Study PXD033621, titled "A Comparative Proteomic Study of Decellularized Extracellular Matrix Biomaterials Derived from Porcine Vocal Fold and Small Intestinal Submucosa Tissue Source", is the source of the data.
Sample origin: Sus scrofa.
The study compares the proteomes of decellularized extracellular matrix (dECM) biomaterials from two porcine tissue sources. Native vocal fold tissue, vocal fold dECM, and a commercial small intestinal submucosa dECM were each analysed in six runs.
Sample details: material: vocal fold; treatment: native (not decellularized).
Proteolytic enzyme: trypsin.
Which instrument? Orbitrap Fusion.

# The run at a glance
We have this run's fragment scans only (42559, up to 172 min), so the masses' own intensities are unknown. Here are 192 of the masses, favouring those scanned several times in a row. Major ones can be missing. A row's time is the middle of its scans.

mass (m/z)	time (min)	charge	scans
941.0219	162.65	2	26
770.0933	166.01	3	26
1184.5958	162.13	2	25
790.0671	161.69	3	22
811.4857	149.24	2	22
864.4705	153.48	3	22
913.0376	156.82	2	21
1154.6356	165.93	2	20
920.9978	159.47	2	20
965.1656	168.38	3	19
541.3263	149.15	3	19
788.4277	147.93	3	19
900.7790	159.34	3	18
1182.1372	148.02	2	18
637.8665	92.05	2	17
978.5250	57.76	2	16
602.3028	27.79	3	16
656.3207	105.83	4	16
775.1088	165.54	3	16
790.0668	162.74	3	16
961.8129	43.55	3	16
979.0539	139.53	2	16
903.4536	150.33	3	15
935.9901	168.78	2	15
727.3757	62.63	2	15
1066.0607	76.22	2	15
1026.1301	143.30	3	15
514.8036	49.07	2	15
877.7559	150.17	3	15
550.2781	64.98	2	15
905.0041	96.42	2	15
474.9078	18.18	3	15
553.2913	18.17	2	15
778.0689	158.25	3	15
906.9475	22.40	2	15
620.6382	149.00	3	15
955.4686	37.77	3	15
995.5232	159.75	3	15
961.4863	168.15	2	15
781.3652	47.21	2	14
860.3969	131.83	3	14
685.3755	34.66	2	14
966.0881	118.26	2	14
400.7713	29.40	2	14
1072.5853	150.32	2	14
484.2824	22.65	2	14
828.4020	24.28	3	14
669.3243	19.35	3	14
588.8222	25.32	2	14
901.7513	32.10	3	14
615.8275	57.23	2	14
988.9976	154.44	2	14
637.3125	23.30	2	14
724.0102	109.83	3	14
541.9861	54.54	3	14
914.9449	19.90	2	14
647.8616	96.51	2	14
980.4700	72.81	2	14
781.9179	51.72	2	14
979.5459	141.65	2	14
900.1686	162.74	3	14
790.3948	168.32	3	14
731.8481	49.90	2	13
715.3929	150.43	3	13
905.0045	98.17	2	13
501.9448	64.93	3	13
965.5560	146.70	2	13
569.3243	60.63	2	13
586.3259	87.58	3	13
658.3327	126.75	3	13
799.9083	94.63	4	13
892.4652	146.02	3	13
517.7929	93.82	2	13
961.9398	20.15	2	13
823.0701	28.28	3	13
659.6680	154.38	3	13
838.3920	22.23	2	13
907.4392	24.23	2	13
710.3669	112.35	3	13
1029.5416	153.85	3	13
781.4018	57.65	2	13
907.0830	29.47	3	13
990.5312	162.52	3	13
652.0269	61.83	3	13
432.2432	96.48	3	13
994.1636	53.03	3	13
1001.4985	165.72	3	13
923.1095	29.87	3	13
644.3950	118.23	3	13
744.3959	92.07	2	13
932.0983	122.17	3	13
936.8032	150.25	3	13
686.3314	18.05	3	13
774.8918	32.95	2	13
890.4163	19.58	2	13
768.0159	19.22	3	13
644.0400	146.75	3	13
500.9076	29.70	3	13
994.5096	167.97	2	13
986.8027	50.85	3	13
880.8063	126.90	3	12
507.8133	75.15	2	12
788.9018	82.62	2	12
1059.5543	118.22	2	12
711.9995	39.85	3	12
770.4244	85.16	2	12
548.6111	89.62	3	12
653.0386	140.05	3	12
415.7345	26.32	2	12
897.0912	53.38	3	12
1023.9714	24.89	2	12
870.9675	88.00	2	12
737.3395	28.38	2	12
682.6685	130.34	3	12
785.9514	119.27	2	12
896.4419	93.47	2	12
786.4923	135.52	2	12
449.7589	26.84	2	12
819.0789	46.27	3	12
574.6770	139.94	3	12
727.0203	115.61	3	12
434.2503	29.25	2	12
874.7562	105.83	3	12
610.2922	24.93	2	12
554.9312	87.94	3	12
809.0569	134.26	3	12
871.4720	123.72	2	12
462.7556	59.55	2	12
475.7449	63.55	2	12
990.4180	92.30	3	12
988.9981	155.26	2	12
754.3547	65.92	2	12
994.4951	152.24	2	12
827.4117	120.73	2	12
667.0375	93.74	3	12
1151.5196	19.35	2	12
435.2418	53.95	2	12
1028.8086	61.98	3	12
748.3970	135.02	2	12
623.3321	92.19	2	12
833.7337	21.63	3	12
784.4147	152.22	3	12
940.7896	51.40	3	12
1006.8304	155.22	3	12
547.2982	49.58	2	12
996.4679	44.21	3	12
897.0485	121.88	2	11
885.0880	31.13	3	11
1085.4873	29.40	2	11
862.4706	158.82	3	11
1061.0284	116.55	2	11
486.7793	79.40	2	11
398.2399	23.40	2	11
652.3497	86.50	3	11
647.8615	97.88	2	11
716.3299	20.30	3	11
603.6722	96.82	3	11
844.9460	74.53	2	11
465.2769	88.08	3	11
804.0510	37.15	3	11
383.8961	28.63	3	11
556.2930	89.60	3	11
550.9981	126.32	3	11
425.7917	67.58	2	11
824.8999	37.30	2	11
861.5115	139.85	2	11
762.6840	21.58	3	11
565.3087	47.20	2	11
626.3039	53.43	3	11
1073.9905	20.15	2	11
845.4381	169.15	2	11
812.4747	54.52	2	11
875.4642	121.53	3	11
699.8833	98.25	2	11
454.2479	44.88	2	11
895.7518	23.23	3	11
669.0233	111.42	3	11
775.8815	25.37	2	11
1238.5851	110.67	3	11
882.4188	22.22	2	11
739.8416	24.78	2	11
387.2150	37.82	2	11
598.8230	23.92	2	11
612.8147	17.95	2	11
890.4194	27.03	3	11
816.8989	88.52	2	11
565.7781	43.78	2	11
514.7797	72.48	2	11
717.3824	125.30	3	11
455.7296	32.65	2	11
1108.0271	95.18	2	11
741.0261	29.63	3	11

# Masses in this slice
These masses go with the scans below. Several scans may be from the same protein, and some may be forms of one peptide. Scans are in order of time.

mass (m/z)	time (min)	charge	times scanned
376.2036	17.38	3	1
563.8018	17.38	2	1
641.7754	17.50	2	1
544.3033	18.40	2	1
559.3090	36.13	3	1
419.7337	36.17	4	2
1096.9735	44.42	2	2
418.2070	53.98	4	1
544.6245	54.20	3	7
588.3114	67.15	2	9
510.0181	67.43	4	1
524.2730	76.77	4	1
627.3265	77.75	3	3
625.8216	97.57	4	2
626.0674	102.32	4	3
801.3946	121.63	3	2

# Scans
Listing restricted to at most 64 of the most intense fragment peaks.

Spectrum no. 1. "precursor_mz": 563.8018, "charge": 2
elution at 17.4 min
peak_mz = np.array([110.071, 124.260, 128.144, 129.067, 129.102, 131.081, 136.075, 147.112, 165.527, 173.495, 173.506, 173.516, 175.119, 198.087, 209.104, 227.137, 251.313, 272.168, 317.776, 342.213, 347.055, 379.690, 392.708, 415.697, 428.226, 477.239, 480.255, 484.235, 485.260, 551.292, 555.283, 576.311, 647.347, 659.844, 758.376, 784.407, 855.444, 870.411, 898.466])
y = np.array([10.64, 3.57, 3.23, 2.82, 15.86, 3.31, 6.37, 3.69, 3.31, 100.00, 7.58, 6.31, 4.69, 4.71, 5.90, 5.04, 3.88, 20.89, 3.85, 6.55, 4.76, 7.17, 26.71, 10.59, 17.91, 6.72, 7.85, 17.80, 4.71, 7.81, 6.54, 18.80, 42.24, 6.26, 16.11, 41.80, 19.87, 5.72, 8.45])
Fragment ions:
- 175.12: y1
- 477.24: y4
- 576.31: y5
- 647.35: y6
- 784.41: y7
- 392.71: y7++
- 855.44: y8
- 428.23: y8++
- 480.26: b5
- 551.29: b6
- 131.08: a2
- 555.28: precursor-NH3++
- 209.10: AH internal
- 110.07: immonium H
Best candidate: SALAHAVQSSR
Match probability: 99%
Other contenders: none
Source protein: Myosin-1 (MYH1, Q9TV61) (or a close relative)

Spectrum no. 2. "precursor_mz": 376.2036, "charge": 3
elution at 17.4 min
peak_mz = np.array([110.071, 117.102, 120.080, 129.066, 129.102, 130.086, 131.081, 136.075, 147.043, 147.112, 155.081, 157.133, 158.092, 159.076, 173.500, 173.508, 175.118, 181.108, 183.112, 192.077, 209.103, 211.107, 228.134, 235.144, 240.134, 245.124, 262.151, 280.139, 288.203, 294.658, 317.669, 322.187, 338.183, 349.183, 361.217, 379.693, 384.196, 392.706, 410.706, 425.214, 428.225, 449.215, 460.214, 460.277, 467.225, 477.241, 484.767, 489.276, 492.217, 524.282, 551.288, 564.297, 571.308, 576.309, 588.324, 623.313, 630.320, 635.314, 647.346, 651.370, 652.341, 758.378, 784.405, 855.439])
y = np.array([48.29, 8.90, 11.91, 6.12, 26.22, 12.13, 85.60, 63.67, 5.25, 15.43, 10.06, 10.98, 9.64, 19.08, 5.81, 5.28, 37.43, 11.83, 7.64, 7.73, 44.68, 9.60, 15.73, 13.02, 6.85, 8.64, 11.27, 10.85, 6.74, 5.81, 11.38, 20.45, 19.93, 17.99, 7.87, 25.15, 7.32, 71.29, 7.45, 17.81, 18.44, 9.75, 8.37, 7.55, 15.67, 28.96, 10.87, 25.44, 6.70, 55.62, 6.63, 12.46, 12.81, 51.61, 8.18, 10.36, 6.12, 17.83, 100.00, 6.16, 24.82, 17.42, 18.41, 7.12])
Same neutral mass as scan 1, at another charge and at about the same time. Shared peaks include scan 1's y1, y4, y5, y6, y7, y7++, y8 and y8++.
Fragment ions:
- 175.12: y1
- 262.15: y2
- 349.18: y3
- 477.24: y4
- 576.31: y5
- 647.35: y6
- 784.41: y7
- 392.71: y7++
- 855.44: y8
- 428.23: y8++
- 484.77: y9++
- 159.08: b2
- 551.29: b6
- 158.09: y1-NH3
- 245.12: y2-NH3
- 460.21: y4-NH3
- 630.32: y6-NH3
- 384.20: y7-NH3++
- 131.08: a2
- 181.11: AH-CO internal
- 209.10: AH internal
- 228.13: VQ internal
- 280.14: AHA internal
- 322.19: LAH internal
- 110.07: immonium H
Best candidate: SALAHAVQSSR
Match probability: 99%
Other contenders: none
Source protein: Myosin-1 (MYH1, Q9TV61) (or a close relative)

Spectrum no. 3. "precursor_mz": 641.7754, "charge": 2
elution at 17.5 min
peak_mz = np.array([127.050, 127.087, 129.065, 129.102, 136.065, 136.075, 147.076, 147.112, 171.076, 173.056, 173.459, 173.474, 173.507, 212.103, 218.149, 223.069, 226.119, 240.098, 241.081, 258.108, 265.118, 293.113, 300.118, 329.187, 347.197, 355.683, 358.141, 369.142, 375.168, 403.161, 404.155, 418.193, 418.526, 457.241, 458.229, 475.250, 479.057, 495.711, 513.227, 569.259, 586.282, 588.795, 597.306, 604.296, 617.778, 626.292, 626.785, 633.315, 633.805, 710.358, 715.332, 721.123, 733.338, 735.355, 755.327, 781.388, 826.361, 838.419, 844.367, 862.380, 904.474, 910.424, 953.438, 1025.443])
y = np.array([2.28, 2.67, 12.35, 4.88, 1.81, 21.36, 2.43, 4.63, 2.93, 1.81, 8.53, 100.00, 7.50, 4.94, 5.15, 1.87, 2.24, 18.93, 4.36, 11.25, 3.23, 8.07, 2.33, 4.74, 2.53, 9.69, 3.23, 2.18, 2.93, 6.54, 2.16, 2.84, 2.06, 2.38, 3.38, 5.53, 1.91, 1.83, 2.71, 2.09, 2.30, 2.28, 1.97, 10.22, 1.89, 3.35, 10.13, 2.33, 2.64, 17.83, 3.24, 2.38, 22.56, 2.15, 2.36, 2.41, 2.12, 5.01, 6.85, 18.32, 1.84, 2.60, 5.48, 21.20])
Fragment ions:
- 147.11: y1
- 218.15: y2
- 347.20: y3
- 475.25: y4
- 604.30: y5
- 733.34: y6
- 862.38: y7
- 1025.44: y8
- 513.23: y8++
- 258.11: b2
- 129.10: y1-H2O
- 329.19: y3-H2O
- 457.24: y4-H2O
- 458.23: y4-NH3
- 586.28: y5-H2O
- 715.33: y6-H2O
- 844.37: y7-H2O
- 240.10: b2-H2O
- 241.08: b2-NH3
- 403.16: b3-H2O
- 136.08: immonium Y
Best candidate: EQYEEEQEAK
Match probability: 99%
Other contenders: none
Source protein: Myosin-1 (MYH1, Q9TV61) (or a close relative)

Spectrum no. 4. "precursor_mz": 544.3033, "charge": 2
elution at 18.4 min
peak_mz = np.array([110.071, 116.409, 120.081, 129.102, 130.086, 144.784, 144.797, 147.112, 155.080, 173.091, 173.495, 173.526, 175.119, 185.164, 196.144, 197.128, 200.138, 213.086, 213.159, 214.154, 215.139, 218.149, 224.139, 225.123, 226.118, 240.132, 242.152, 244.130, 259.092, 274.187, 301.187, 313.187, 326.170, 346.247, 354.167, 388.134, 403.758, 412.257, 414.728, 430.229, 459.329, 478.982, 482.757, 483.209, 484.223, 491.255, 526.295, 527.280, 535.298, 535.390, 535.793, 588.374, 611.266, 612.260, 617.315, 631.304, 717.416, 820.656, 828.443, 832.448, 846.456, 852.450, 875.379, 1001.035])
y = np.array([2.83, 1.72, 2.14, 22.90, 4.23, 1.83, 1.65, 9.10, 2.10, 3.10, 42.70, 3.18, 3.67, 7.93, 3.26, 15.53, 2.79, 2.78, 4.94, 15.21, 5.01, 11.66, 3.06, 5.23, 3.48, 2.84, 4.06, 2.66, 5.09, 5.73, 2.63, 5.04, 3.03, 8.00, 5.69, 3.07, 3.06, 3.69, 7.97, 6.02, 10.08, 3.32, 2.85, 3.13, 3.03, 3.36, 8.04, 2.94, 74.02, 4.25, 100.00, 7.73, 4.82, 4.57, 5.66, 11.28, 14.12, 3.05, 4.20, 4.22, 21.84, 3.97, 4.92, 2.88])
Fragment ions:
- 147.11: y1
- 218.15: y2
- 346.25: y3
- 459.33: y4
- 588.37: y5
- 717.42: y6
- 846.46: y7
- 242.15: b2
- 129.10: y1-H2O
- 130.09: y1-NH3
- 200.14: y2-H2O
- 828.44: y7-H2O
- 414.73: y7-H2O++
- 224.14: b2-H2O
- 225.12: b2-NH3
- 354.17: b3-NH3
- 483.21: b4-NH3
- 611.27: b5-H2O
- 612.26: b5-NH3
- 852.45: b7-H2O
- 214.15: a2
- 535.30: precursor-H2O++
- 535.79: precursor-NH3++
- 259.09: EE internal
- 388.13: EEE internal
Best candidate: QLEEEIKAK
Match probability: 99%
Other contenders: none
Source protein: Myosin-1 (MYH1, Q9TV61) (or a close relative)

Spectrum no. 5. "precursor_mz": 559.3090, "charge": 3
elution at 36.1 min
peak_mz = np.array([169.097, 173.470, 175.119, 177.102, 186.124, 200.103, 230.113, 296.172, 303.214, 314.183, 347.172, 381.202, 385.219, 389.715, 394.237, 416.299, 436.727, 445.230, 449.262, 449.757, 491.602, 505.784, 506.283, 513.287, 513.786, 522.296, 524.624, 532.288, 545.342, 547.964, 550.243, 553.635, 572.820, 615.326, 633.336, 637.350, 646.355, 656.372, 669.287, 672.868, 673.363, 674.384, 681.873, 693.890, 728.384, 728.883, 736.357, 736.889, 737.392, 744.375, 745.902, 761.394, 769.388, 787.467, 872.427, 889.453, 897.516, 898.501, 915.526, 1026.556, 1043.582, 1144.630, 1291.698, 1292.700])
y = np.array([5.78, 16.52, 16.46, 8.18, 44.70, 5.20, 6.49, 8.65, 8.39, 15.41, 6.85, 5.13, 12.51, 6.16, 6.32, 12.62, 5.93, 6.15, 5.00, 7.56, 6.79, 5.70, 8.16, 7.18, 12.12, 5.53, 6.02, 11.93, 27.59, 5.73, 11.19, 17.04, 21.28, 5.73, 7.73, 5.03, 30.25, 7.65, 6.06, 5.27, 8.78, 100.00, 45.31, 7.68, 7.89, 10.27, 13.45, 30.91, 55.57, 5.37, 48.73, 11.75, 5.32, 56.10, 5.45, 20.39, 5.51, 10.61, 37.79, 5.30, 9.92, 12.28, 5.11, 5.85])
Fragment ions:
- 175.12: y1
- 303.21: y2
- 416.30: y3
- 545.34: y4
- 674.38: y5
- 787.47: y6
- 394.24: y6++
- 915.53: y7
- 1043.58: y8
- 522.30: y8++
- 1144.63: y9
- 572.82: y9++
- 1291.70: y10
- 646.36: y10++
- 681.87: y11++
- 745.90: y12++
- 186.12: b2
- 314.18: b3
- 385.22: b4
- 532.29: b5
- 633.34: b6
- 761.39: b7
- 381.20: b7++
- 889.45: b8
- 445.23: b8++
- 656.37: y5-H2O
- 897.52: y7-H2O
- 898.50: y7-NH3
- 449.26: y7-H2O++
- 449.76: y7-NH3++
- 1026.56: y8-NH3
- 513.29: y8-H2O++
- 513.79: y8-NH3++
- 637.35: y10-H2O++
- 672.87: y11-H2O++
- 673.36: y11-NH3++
- 737.39: y12-NH3++
- 169.10: b2-NH3
- 296.17: b3-H2O
- 615.33: b6-H2O
- 744.38: b7-NH3
- 872.43: b8-NH3
- 553.64: precursor-NH3+++
- 200.10: QA internal
- 230.11: TQ internal
- 347.17: QAF internal
- 1292.70: y10 iso1
Best candidate: GKQAFTQQIEELKR
Match probability: 99%
Other contenders: none
Source protein: Myosin-1 (MYH1, Q9TV61) (or a close relative)

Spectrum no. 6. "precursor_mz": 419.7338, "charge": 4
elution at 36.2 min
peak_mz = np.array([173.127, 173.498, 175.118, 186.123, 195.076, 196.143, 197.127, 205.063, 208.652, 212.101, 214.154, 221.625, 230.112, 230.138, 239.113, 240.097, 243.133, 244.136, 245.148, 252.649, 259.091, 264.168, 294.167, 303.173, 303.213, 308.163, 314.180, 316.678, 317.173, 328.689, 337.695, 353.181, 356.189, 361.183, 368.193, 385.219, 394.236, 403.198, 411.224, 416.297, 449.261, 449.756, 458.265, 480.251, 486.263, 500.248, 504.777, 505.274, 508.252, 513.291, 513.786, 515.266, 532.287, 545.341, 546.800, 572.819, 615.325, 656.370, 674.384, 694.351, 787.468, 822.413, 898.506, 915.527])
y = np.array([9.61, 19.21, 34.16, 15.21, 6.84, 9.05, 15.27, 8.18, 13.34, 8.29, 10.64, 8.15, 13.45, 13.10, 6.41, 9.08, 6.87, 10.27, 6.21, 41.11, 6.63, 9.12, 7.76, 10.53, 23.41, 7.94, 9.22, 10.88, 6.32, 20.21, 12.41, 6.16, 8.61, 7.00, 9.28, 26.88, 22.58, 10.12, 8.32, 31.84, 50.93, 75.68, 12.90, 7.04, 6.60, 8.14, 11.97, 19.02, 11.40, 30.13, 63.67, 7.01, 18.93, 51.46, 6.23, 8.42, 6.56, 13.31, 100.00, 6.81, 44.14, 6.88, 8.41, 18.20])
Same neutral mass as scan 5, in a different charge state and at about the same time. The peaks in common include that scan's y2, y3, y4, y5, y6, y6++, y7 and y9++.
Fragment ions:
- 175.12: y1
- 303.21: y2
- 416.30: y3
- 208.65: y3++
- 545.34: y4
- 674.38: y5
- 337.70: y5++
- 787.47: y6
- 394.24: y6++
- 915.53: y7
- 458.27: y7++
- 572.82: y9++
- 186.12: b2
- 314.18: b3
- 385.22: b4
- 532.29: b5
- 317.17: b6++
- 264.17: y4-H2O++
- 656.37: y5-H2O
- 328.69: y5-H2O++
- 898.51: y7-NH3
- 449.26: y7-H2O++
- 449.76: y7-NH3++
- 513.29: y8-H2O++
- 513.79: y8-NH3++
- 368.19: b4-NH3
- 515.27: b5-NH3
- 615.33: b6-H2O
- 308.16: b6-H2O++
- 212.10: TQ-H2O internal
- 230.11: TQ internal
- 243.13: IE internal
- 259.09: EE internal
Best candidate: GKQAFTQQIEELKR
Match probability: 99%
Other contenders: none
Source protein: Myosin-1 (MYH1, Q9TV61) (or a close relative)

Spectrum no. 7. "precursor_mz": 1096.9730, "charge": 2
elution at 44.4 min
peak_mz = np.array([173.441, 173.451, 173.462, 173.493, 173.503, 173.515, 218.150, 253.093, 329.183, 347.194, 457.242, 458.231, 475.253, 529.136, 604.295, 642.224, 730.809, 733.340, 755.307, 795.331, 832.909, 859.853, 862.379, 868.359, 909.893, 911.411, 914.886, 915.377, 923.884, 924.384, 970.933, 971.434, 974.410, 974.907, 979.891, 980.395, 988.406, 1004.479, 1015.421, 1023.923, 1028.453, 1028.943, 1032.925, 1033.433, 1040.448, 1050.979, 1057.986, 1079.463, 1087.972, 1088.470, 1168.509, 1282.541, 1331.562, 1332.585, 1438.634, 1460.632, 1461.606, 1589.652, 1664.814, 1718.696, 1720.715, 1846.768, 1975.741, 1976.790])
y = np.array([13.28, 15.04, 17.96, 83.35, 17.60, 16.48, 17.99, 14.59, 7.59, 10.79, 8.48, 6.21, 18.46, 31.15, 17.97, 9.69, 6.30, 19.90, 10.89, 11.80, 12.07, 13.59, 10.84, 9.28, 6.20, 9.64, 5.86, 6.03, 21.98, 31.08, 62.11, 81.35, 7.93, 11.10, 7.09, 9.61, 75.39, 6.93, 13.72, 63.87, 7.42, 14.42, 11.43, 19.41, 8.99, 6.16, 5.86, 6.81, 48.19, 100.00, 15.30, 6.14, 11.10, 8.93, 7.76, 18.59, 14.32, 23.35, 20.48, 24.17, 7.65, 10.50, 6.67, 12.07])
Compared with scan 3, this peptide measures about 910.40 Da heavier. Recurring here: scan 3's y2, y3, y4, y5, y6 and y7. Shifted by that mass: that scan's b2 to 1168.51 (b9 here).
Fragment ions:
- 218.15: y2
- 347.19: y3
- 475.25: y4
- 604.30: y5
- 733.34: y6
- 862.38: y7
- 1282.54: y10
- 1438.63: y11
- 1664.81: y13
- 832.91: y13++
- 970.93: y15++
- 1028.45: y16++
- 253.09: b2
- 529.14: b4
- 642.22: b5
- 755.31: b6
- 911.41: b7
- 1040.45: b8
- 1168.51: b9
- 1331.56: b10
- 1460.63: b11
- 730.81: b11++
- 1589.65: b12
- 795.33: b12++
- 1718.70: b13
- 859.85: b13++
- 1846.77: b14
- 923.88: b14++
- 988.41: b15++
- 1023.92: b16++
- 329.18: y3-H2O
- 457.24: y4-H2O
- 458.23: y4-NH3
- 914.89: b14-H2O++
- 915.38: b14-NH3++
- 979.89: b15-NH3++
- 1015.42: b16-NH3++
- 1087.97: precursor-H2O++
- 1088.47: precursor-NH3++
- 924.38: b14++ iso1
- 971.43: y15++ iso1
- 980.40: b15-NH3++ iso1
Best candidate: HDC[+58.0055]DLLREQYEEEQEAK
Match probability: 99%
Other contenders: none
Source protein: Myosin-1 (MYH1, Q9TV61) (or a close relative)

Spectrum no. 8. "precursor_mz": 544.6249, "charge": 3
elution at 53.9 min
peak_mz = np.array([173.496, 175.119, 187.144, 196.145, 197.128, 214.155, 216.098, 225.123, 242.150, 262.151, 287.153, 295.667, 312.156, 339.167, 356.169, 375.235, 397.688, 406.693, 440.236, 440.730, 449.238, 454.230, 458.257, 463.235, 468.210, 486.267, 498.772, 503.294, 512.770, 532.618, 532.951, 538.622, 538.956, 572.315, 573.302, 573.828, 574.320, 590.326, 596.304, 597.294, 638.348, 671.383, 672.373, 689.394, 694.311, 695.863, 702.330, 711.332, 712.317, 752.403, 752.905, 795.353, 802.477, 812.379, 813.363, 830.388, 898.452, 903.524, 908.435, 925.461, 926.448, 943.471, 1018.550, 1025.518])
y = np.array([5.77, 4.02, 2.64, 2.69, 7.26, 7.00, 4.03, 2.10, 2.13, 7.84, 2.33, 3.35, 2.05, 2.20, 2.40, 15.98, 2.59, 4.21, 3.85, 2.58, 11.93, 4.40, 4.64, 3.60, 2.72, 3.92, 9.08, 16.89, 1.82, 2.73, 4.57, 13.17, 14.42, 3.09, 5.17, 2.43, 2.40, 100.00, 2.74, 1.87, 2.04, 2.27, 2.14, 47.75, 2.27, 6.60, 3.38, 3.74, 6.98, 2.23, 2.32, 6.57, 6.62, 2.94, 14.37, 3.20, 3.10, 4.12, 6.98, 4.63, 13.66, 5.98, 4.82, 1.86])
Fragment ions:
- 175.12: y1
- 262.15: y2
- 375.24: y3
- 503.29: y4
- 590.33: y5
- 295.67: y5++
- 689.39: y6
- 802.48: y7
- 903.52: y8
- 1018.55: y9
- 573.83: y10++
- 638.35: y11++
- 695.86: y12++
- 752.40: y13++
- 242.15: b2
- 830.39: b7
- 943.47: b8
- 486.27: y4-NH3
- 572.32: y5-H2O
- 573.30: y5-NH3
- 287.15: y5-NH3++
- 671.38: y6-H2O
- 672.37: y6-NH3
- 225.12: b2-NH3
- 339.17: b3-H2O
- 468.21: b4-H2O
- 596.30: b5-H2O
- 711.33: b6-H2O
- 712.32: b6-NH3
- 356.17: b6-H2O++
- 812.38: b7-H2O
- 813.36: b7-NH3
- 406.69: b7-H2O++
- 925.46: b8-H2O
- 926.45: b8-NH3
- 463.24: b8-H2O++
- 1025.52: b9-NH3
- 512.77: b9-H2O++
- 214.16: a2
- 538.62: precursor-H2O+++
- 216.10: SQ internal
- 458.26: KDTL internal
- 538.96: precursor-H2O+++ iso1
- 752.91: y13++ iso1
Best candidate: QLDEKDTLVSQLSR
Match probability: 99%
Other contenders: none
Source protein: Myosin-1 (MYH1, Q9TV61)

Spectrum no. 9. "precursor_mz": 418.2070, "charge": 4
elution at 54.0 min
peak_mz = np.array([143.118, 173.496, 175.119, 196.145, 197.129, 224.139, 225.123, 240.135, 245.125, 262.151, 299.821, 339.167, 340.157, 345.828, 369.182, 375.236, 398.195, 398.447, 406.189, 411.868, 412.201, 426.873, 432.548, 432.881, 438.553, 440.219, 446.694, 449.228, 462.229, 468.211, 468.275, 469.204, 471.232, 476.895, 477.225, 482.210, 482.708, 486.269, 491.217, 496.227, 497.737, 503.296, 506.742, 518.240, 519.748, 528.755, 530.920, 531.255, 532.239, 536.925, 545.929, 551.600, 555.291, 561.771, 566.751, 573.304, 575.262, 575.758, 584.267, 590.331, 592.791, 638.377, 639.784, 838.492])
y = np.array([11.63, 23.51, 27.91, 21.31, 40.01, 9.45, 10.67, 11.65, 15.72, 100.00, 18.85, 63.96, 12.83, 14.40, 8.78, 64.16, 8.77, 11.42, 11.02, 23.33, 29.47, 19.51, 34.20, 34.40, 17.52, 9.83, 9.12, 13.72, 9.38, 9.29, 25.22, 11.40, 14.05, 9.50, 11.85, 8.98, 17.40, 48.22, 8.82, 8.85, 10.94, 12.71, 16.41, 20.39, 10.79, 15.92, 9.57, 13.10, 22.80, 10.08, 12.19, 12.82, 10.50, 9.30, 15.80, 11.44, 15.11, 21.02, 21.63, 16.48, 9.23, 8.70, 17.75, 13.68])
Compared with scan 8, the neutral mass is about 37.95 Da heavier. The peaks in common include that scan's y1, y2, y3, y4 and y5.
Fragment ions:
- 175.12: y1
- 262.15: y2
- 375.24: y3
- 503.30: y4
- 590.33: y5
- 528.76: y9++
- 438.55: y11+++
- 476.90: y12+++
- 491.22: b8++
- 584.27: b10++
- 245.13: y2-NH3
- 486.27: y4-NH3
- 573.30: y5-NH3
- 519.75: y9-H2O++
- 224.14: b2-H2O
- 225.12: b2-NH3
- 339.17: b3-H2O
- 468.21: b4-H2O
- 482.21: b8-H2O++
- 482.71: b8-NH3++
- 532.24: b9-NH3++
- 575.26: b10-H2O++
- 575.76: b10-NH3++
- 639.78: b11-NH3++
- 477.23: y12+++ iso1
Best candidate: QLDEKDTLVSQLSR plus a calcium ion in place of two protons (+37.947 Da), site not determined
Match probability: 90%
Other contenders: none
Source protein: Myosin-1 (MYH1, Q9TV61)

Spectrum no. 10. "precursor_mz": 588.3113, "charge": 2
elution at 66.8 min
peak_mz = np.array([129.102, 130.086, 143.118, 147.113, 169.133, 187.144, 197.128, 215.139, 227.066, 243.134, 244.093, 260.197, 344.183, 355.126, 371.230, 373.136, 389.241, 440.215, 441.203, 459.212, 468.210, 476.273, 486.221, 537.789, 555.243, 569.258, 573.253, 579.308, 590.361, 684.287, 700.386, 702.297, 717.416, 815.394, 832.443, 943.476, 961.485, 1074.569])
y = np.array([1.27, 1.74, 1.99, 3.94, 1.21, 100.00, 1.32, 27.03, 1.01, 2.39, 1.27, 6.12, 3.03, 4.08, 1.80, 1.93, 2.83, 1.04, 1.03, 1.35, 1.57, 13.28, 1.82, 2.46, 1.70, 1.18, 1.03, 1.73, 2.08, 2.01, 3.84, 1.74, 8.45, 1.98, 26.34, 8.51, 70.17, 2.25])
Fragment ions:
- 147.11: y1
- 260.20: y2
- 389.24: y3
- 476.27: y4
- 717.42: y6
- 832.44: y7
- 961.49: y8
- 1074.57: y9
- 537.79: y9++
- 215.14: b2
- 344.18: b3
- 459.21: b4
- 129.10: y1-H2O
- 130.09: y1-NH3
- 371.23: y3-H2O
- 700.39: y6-NH3
- 943.48: y8-H2O
- 197.13: b2-H2O
- 441.20: b4-H2O
- 569.26: b5-H2O
- 187.14: a2
- 579.31: precursor-H2O++
- 243.13: LE internal
- 244.09: DQ internal
- 355.13: EDQ-H2O internal
- 373.14: EDQ internal
- 486.22: LEDQ internal
Best candidate: TLEDQLSELK
Match probability: 99%
Other contenders: none
Source protein: Myosin-1 (MYH1, Q9TV61) (or a close relative)

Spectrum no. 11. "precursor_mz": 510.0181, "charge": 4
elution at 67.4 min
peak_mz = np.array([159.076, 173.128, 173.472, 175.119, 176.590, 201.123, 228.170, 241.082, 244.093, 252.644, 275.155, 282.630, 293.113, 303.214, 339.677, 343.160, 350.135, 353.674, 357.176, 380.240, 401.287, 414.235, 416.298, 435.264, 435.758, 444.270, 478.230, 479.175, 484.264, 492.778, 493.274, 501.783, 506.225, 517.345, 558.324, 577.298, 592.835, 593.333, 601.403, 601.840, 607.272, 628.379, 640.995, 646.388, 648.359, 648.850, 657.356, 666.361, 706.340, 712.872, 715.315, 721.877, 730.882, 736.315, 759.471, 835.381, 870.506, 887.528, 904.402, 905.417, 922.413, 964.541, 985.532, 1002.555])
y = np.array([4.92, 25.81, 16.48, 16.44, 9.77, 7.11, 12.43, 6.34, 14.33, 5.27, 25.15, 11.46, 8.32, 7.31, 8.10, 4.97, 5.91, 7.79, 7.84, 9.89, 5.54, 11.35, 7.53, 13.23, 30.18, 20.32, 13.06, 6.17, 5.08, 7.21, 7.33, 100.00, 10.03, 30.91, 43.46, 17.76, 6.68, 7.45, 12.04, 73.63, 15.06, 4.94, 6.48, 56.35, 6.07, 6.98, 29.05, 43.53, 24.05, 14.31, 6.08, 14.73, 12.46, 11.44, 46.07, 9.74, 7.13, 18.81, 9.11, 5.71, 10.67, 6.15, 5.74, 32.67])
Fragment ions:
- 175.12: y1
- 303.21: y2
- 416.30: y3
- 517.35: y4
- 646.39: y5
- 759.47: y6
- 380.24: y6++
- 887.53: y7
- 444.27: y7++
- 1002.56: y8
- 501.78: y8++
- 558.32: y9++
- 601.84: y10++
- 666.36: y11++
- 730.88: y12++
- 228.17: b2
- 414.24: b4
- 577.30: b5
- 706.34: b6
- 353.67: b6++
- 835.38: b7
- 922.41: b8
- 628.38: y5-H2O
- 870.51: y7-NH3
- 435.26: y7-H2O++
- 435.76: y7-NH3++
- 985.53: y8-NH3
- 492.78: y8-H2O++
- 493.27: y8-NH3++
- 592.84: y10-H2O++
- 657.36: y11-H2O++
- 721.88: y12-H2O++
- 904.40: b8-H2O
- 173.13: SL-CO internal
- 201.12: SL internal
- 244.09: DQ internal
- 293.11: YE internal
- 350.14: N[+0.9840]AY internal
- 357.18: LDQ internal
- 478.23: KN[+0.9840]AY internal
- 479.18: N[+0.9840]AYE internal
- 593.33: y10-H2O++ iso1
Best candidate: VKN[+0.9840]AYEESLDQLETLKR
Match probability: 95%
Other contenders: none
Source protein: Myosin-1 (MYH1, Q9TV61) (or a close relative)

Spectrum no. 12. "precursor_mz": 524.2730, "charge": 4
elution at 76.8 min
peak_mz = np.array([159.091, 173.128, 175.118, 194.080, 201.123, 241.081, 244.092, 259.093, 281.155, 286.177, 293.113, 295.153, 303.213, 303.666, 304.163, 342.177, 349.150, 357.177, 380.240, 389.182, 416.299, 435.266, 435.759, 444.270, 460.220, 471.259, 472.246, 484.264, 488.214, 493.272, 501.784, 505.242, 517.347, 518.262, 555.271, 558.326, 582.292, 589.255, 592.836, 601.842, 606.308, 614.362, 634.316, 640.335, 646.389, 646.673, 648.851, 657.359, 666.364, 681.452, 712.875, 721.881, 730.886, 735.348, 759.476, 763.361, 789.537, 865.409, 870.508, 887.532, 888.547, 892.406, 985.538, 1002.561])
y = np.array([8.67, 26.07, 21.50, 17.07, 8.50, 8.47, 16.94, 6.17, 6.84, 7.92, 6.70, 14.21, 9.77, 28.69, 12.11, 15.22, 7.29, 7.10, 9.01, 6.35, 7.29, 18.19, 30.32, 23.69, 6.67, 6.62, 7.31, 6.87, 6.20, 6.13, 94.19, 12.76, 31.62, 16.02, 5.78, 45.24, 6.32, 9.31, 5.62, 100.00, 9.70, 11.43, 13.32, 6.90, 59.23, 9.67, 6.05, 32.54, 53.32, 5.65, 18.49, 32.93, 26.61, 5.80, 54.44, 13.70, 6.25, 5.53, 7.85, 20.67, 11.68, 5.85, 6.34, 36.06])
Against scan 11, this peptide measures about 57.02 Da heavier. Shared peaks include scan 11's y7, y7++, y8, y8++, y9++, y10++, y11++ and y12++. Shifted by that mass: that scan's b4 to 471.26, b5 to 634.32, b6 to 763.36, b7 to 892.41.
Fragment ions:
- 175.12: y1
- 303.21: y2
- 416.30: y3
- 517.35: y4
- 646.39: y5
- 759.48: y6
- 380.24: y6++
- 887.53: y7
- 444.27: y7++
- 1002.56: y8
- 501.78: y8++
- 558.33: y9++
- 601.84: y10++
- 666.36: y11++
- 730.89: y12++
- 286.18: b2
- 471.26: b4
- 634.32: b5
- 763.36: b6
- 892.41: b7
- 870.51: y7-NH3
- 435.27: y7-H2O++
- 435.76: y7-NH3++
- 985.54: y8-NH3
- 493.27: y8-NH3++
- 592.84: y10-H2O++
- 657.36: y11-H2O++
- 721.88: y12-H2O++
- 173.13: SL-CO internal
- 201.12: SL internal
- 241.08: EE-H2O internal
- 244.09: DQ internal
- 259.09: EE internal
- 293.11: YE internal
- 349.15: NAY internal
- 357.18: LDQ internal
Best candidate: VK[+58.0055]NAYEESLDQLETLKR
Match probability: 75%
Other contenders: none
Source protein: Myosin-1 (MYH1, Q9TV61) (or a close relative), if the peptide is right

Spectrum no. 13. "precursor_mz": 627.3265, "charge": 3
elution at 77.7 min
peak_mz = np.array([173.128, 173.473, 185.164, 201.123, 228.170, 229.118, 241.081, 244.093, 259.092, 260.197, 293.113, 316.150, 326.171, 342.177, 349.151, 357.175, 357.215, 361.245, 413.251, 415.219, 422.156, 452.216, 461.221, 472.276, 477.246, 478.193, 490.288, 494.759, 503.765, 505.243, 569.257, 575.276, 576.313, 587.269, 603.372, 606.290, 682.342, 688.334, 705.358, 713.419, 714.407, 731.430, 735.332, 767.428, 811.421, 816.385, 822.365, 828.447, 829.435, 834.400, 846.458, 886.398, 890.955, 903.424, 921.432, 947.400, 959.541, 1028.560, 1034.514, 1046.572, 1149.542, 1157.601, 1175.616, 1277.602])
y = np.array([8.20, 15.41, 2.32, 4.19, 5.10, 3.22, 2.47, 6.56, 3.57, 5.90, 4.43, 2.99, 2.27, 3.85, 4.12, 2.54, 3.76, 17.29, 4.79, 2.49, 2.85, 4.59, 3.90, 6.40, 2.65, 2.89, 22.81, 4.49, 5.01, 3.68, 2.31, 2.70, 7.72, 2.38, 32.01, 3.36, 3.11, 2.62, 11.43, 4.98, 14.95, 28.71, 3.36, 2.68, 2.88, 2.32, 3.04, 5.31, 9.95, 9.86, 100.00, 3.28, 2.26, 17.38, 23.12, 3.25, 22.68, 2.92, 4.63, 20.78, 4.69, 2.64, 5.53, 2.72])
Fragment ions:
- 260.20: y2
- 361.25: y3
- 490.29: y4
- 603.37: y5
- 731.43: y6
- 846.46: y7
- 959.54: y8
- 1046.57: y9
- 1175.62: y10
- 890.96: y15++
- 228.17: b2
- 413.25: b4
- 576.31: b5
- 705.36: b6
- 834.40: b7
- 921.43: b8
- 461.22: b8++
- 1034.51: b9
- 1149.54: b10
- 575.28: b10++
- 1277.60: b11
- 472.28: y4-H2O
- 713.42: y6-H2O
- 714.41: y6-NH3
- 357.22: y6-H2O++
- 828.45: y7-H2O
- 829.44: y7-NH3
- 415.22: y7-NH3++
- 1028.56: y9-H2O
- 1157.60: y10-H2O
- 688.33: b6-NH3
- 816.39: b7-H2O
- 903.42: b8-H2O
- 452.22: b8-H2O++
- 173.13: SL-CO internal
- 201.12: SL internal
- 229.12: LD internal
- 241.08: EE-H2O internal
- 244.09: DQ internal
- 259.09: EE internal
- 293.11: YE internal
- 316.15: SLD internal
- 349.15: NAY internal
- 357.18: LDQ internal
- 422.16: YEE internal
- 477.25: KNAY internal
- 478.19: NAYE internal
Best candidate: VKNAYEESLDQLETLK
Match probability: 99%
Other contenders: none
Source protein: Myosin-1 (MYH1, Q9TV61) (or a close relative)

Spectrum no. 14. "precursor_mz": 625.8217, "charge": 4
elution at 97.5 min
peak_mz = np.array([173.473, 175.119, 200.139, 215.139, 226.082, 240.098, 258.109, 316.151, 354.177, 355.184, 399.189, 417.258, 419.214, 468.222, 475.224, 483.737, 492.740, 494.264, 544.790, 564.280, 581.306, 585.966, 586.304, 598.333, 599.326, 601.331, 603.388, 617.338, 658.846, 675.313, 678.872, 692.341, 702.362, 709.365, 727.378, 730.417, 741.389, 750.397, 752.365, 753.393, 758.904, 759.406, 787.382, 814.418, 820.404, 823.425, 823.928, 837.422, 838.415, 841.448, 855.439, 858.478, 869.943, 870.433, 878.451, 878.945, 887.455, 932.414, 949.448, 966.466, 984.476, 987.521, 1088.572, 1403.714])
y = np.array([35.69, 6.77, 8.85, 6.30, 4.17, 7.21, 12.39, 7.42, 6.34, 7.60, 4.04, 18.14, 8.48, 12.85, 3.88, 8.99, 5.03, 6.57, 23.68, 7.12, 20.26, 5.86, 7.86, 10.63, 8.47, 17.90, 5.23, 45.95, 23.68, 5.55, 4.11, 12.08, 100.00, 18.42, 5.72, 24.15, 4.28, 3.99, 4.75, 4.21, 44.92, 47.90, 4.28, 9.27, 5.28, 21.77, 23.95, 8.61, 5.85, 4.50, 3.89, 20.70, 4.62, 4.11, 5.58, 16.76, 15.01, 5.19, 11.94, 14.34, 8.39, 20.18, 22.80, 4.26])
Fragment ions:
- 175.12: y1
- 417.26: y4
- 617.34: y6
- 730.42: y7
- 858.48: y8
- 987.52: y9
- 494.26: y9++
- 1088.57: y10
- 544.79: y10++
- 601.33: y11++
- 658.85: y12++
- 1403.71: y13
- 702.36: y13++
- 758.90: y14++
- 823.43: y15++
- 887.46: y16++
- 727.38: b6
- 855.44: b7
- 984.48: b8
- 492.74: b8++
- 841.45: y8-NH3
- 750.40: y14-NH3++
- 814.42: y15-H2O++
- 878.45: y16-H2O++
- 878.95: y16-NH3++
- 226.08: b2-H2O
- 354.18: b3-H2O
- 468.22: b4-H2O
- 581.31: b5-H2O
- 709.37: b6-H2O
- 355.18: b6-H2O++
- 837.42: b7-H2O
- 838.42: b7-NH3
- 419.21: b7-H2O++
- 966.47: b8-H2O
- 483.74: b8-H2O++
- 215.14: LT internal
- 240.10: QE-H2O internal
- 258.11: QE internal
- 316.15: ISD internal
- 759.41: y14++ iso1
- 823.93: y15++ iso1
Best candidate: ENKNLQQEISDLTEQIAEGGKR
Match probability: 99%
Other contenders: none
Source protein: Myosin-1 (MYH1, Q9TV61) (or a close relative)

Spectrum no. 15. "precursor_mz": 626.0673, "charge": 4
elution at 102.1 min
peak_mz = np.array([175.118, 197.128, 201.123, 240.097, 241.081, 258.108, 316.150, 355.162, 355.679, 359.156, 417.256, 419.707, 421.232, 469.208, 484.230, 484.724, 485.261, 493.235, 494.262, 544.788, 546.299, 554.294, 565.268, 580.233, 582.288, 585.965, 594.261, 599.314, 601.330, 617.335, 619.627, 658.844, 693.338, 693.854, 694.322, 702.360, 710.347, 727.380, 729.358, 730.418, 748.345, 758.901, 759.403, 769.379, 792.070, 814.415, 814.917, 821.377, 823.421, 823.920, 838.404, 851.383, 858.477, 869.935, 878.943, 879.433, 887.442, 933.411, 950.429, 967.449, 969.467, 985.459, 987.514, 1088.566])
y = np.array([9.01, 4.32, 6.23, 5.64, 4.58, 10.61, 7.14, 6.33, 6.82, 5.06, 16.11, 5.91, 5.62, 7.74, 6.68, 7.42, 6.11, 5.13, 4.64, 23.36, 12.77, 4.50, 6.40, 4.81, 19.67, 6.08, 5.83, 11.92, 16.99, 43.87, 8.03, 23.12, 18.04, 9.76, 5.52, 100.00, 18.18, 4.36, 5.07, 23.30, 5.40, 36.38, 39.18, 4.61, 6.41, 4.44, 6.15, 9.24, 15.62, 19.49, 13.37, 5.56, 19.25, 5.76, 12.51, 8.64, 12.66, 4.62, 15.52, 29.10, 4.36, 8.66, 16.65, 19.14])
Compared with scan 14, the neutral mass is about 0.98 Da heavier. Recurring here: that scan's y10, y10++, y11++, y12++, y13++, y14++, y15++ and y16++. Shifted by that mass, divided by the ion's charge: scan 14's b8 to 985.46, b8++ to 493.24.
Fragment ions:
- 175.12: y1
- 417.26: y4
- 546.30: y5
- 617.34: y6
- 730.42: y7
- 858.48: y8
- 987.51: y9
- 494.26: y9++
- 1088.57: y10
- 544.79: y10++
- 601.33: y11++
- 658.84: y12++
- 702.36: y13++
- 758.90: y14++
- 823.42: y15++
- 887.44: y16++
- 985.46: b8
- 493.24: b8++
- 421.23: y8-NH3++
- 485.26: y9-H2O++
- 814.42: y15-H2O++
- 814.92: y15-NH3++
- 878.94: y16-NH3++
- 355.16: b3-H2O
- 469.21: b4-H2O
- 582.29: b5-H2O
- 710.35: b6-H2O
- 355.68: b6-H2O++
- 838.40: b7-H2O
- 419.71: b7-H2O++
- 967.45: b8-H2O
- 484.23: b8-H2O++
- 484.72: b8-NH3++
- 969.47: b17-H2O++
- 201.12: IS internal
- 240.10: QE-H2O internal
- 258.11: QE internal
- 316.15: ISD internal
- 359.16: TEQ internal
- 759.40: y14++ iso1
- 823.92: y15++ iso1
Best candidate: EN[+0.9840]KNLQQEISDLTEQIAEGGKR
Match probability: 70%
Other contenders: ENKN[+0.9840]LQQEISDLTEQIAEGGKR (25%)
The fragments leave the site open.
Source protein: Myosin-1 (MYH1, Q9TV61) (or a close relative)

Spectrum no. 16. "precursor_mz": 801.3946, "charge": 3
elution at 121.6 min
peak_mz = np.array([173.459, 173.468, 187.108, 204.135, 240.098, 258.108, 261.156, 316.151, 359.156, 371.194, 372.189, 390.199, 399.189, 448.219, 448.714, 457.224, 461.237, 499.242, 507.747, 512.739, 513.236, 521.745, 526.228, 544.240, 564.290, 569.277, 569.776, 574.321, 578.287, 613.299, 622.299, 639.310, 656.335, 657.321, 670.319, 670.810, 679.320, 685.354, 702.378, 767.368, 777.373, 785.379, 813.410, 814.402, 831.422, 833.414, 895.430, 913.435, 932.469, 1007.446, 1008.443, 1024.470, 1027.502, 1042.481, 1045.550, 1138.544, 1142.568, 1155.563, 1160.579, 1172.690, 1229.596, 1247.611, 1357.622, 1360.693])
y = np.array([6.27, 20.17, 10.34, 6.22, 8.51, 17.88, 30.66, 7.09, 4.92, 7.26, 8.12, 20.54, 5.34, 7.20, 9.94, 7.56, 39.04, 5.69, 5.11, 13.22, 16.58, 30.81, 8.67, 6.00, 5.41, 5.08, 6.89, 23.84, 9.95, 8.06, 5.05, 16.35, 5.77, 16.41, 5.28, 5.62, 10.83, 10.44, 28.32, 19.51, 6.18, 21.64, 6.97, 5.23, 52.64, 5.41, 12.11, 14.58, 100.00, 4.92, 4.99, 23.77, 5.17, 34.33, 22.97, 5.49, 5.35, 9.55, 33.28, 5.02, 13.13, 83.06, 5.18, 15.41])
Fragment ions:
- 204.14: y2
- 261.16: y3
- 390.20: y4
- 461.24: y5
- 574.32: y6
- 702.38: y7
- 831.42: y8
- 932.47: y9
- 1045.55: y10
- 1160.58: y11
- 1247.61: y12
- 1360.69: y13
- 544.24: b4
- 657.32: b5
- 785.38: b6
- 913.44: b7
- 457.22: b7++
- 1042.48: b8
- 521.75: b8++
- 1155.56: b9
- 578.29: b9++
- 1357.62: b11
- 679.32: b11++
- 187.11: y2-NH3
- 372.19: y4-H2O
- 685.35: y7-NH3
- 813.41: y8-H2O
- 814.40: y8-NH3
- 1142.57: y11-H2O
- 1229.60: y12-H2O
- 526.23: b4-H2O
- 639.31: b5-H2O
- 767.37: b6-H2O
- 895.43: b7-H2O
- 448.22: b7-H2O++
- 448.71: b7-NH3++
- 1024.47: b8-H2O
- 512.74: b8-H2O++
- 513.24: b8-NH3++
- 1138.54: b9-NH3
- 569.28: b9-H2O++
- 569.78: b9-NH3++
- 777.37: b13-H2O++
- 240.10: QE-H2O internal
- 258.11: QE internal
- 316.15: ISD internal
- 359.16: TEQ internal
- 371.19: QEI internal
Best candidate: ENK[+58.0055]NLQQEISDLTEQIAEGGK
Match probability: 70%
Other contenders: none
Source protein: Myosin-1 (MYH1, Q9TV61) (or a close relative), if the peptide is right

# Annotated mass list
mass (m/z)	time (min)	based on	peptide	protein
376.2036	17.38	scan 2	SALAHAVQSSR	MYH1 (or a close relative)
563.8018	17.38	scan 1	SALAHAVQSSR	MYH1 (or a close relative)
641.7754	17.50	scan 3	EQYEEEQEAK	MYH1 (or a close relative)
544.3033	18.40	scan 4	QLEEEIKAK	MYH1 (or a close relative)
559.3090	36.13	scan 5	GKQAFTQQIEELKR	MYH1 (or a close relative)
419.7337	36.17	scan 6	GKQAFTQQIEELKR	MYH1 (or a close relative)
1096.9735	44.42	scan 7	HDC[+58.0055]DLLREQYEEEQEAK	MYH1 (or a close relative)
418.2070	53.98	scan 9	QLDEKDTLVSQLSR, carrying a calcium ion in place of two protons (+37.947 Da) at an undetermined site	MYH1
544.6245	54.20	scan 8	QLDEKDTLVSQLSR	MYH1
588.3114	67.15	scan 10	TLEDQLSELK	MYH1 (or a close relative)
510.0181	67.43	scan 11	VKN[+0.9840]AYEESLDQLETLKR	MYH1 (or a close relative)
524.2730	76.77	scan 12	VK[+58.0055]NAYEESLDQLETLKR (uncertain)	MYH1 (or a close relative), if the peptide is right
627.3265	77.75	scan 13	VKNAYEESLDQLETLK	MYH1 (or a close relative)
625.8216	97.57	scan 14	ENKNLQQEISDLTEQIAEGGKR	MYH1 (or a close relative)
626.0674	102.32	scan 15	EN[+0.9840]KNLQQEISDLTEQIAEGGKR (site uncertain)	MYH1 (or a close relative)
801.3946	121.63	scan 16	ENK[+58.0055]NLQQEISDLTEQIAEGGK (uncertain)	MYH1 (or a close relative), if the peptide is right

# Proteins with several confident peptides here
- Scans 1, 2, 3, 4, 5, 6, 7, 8, 9, 10, 11, 13, 14 and 15: 10 peptides of Myosin-1 (MYH1, Q9TV61). These scans cover residues 1255-1264, 1294-1358 and 1488-1526 of its 1939 residues. 9 of the peptides could also come from a close relative. Scans 12 and 16 may belong here too.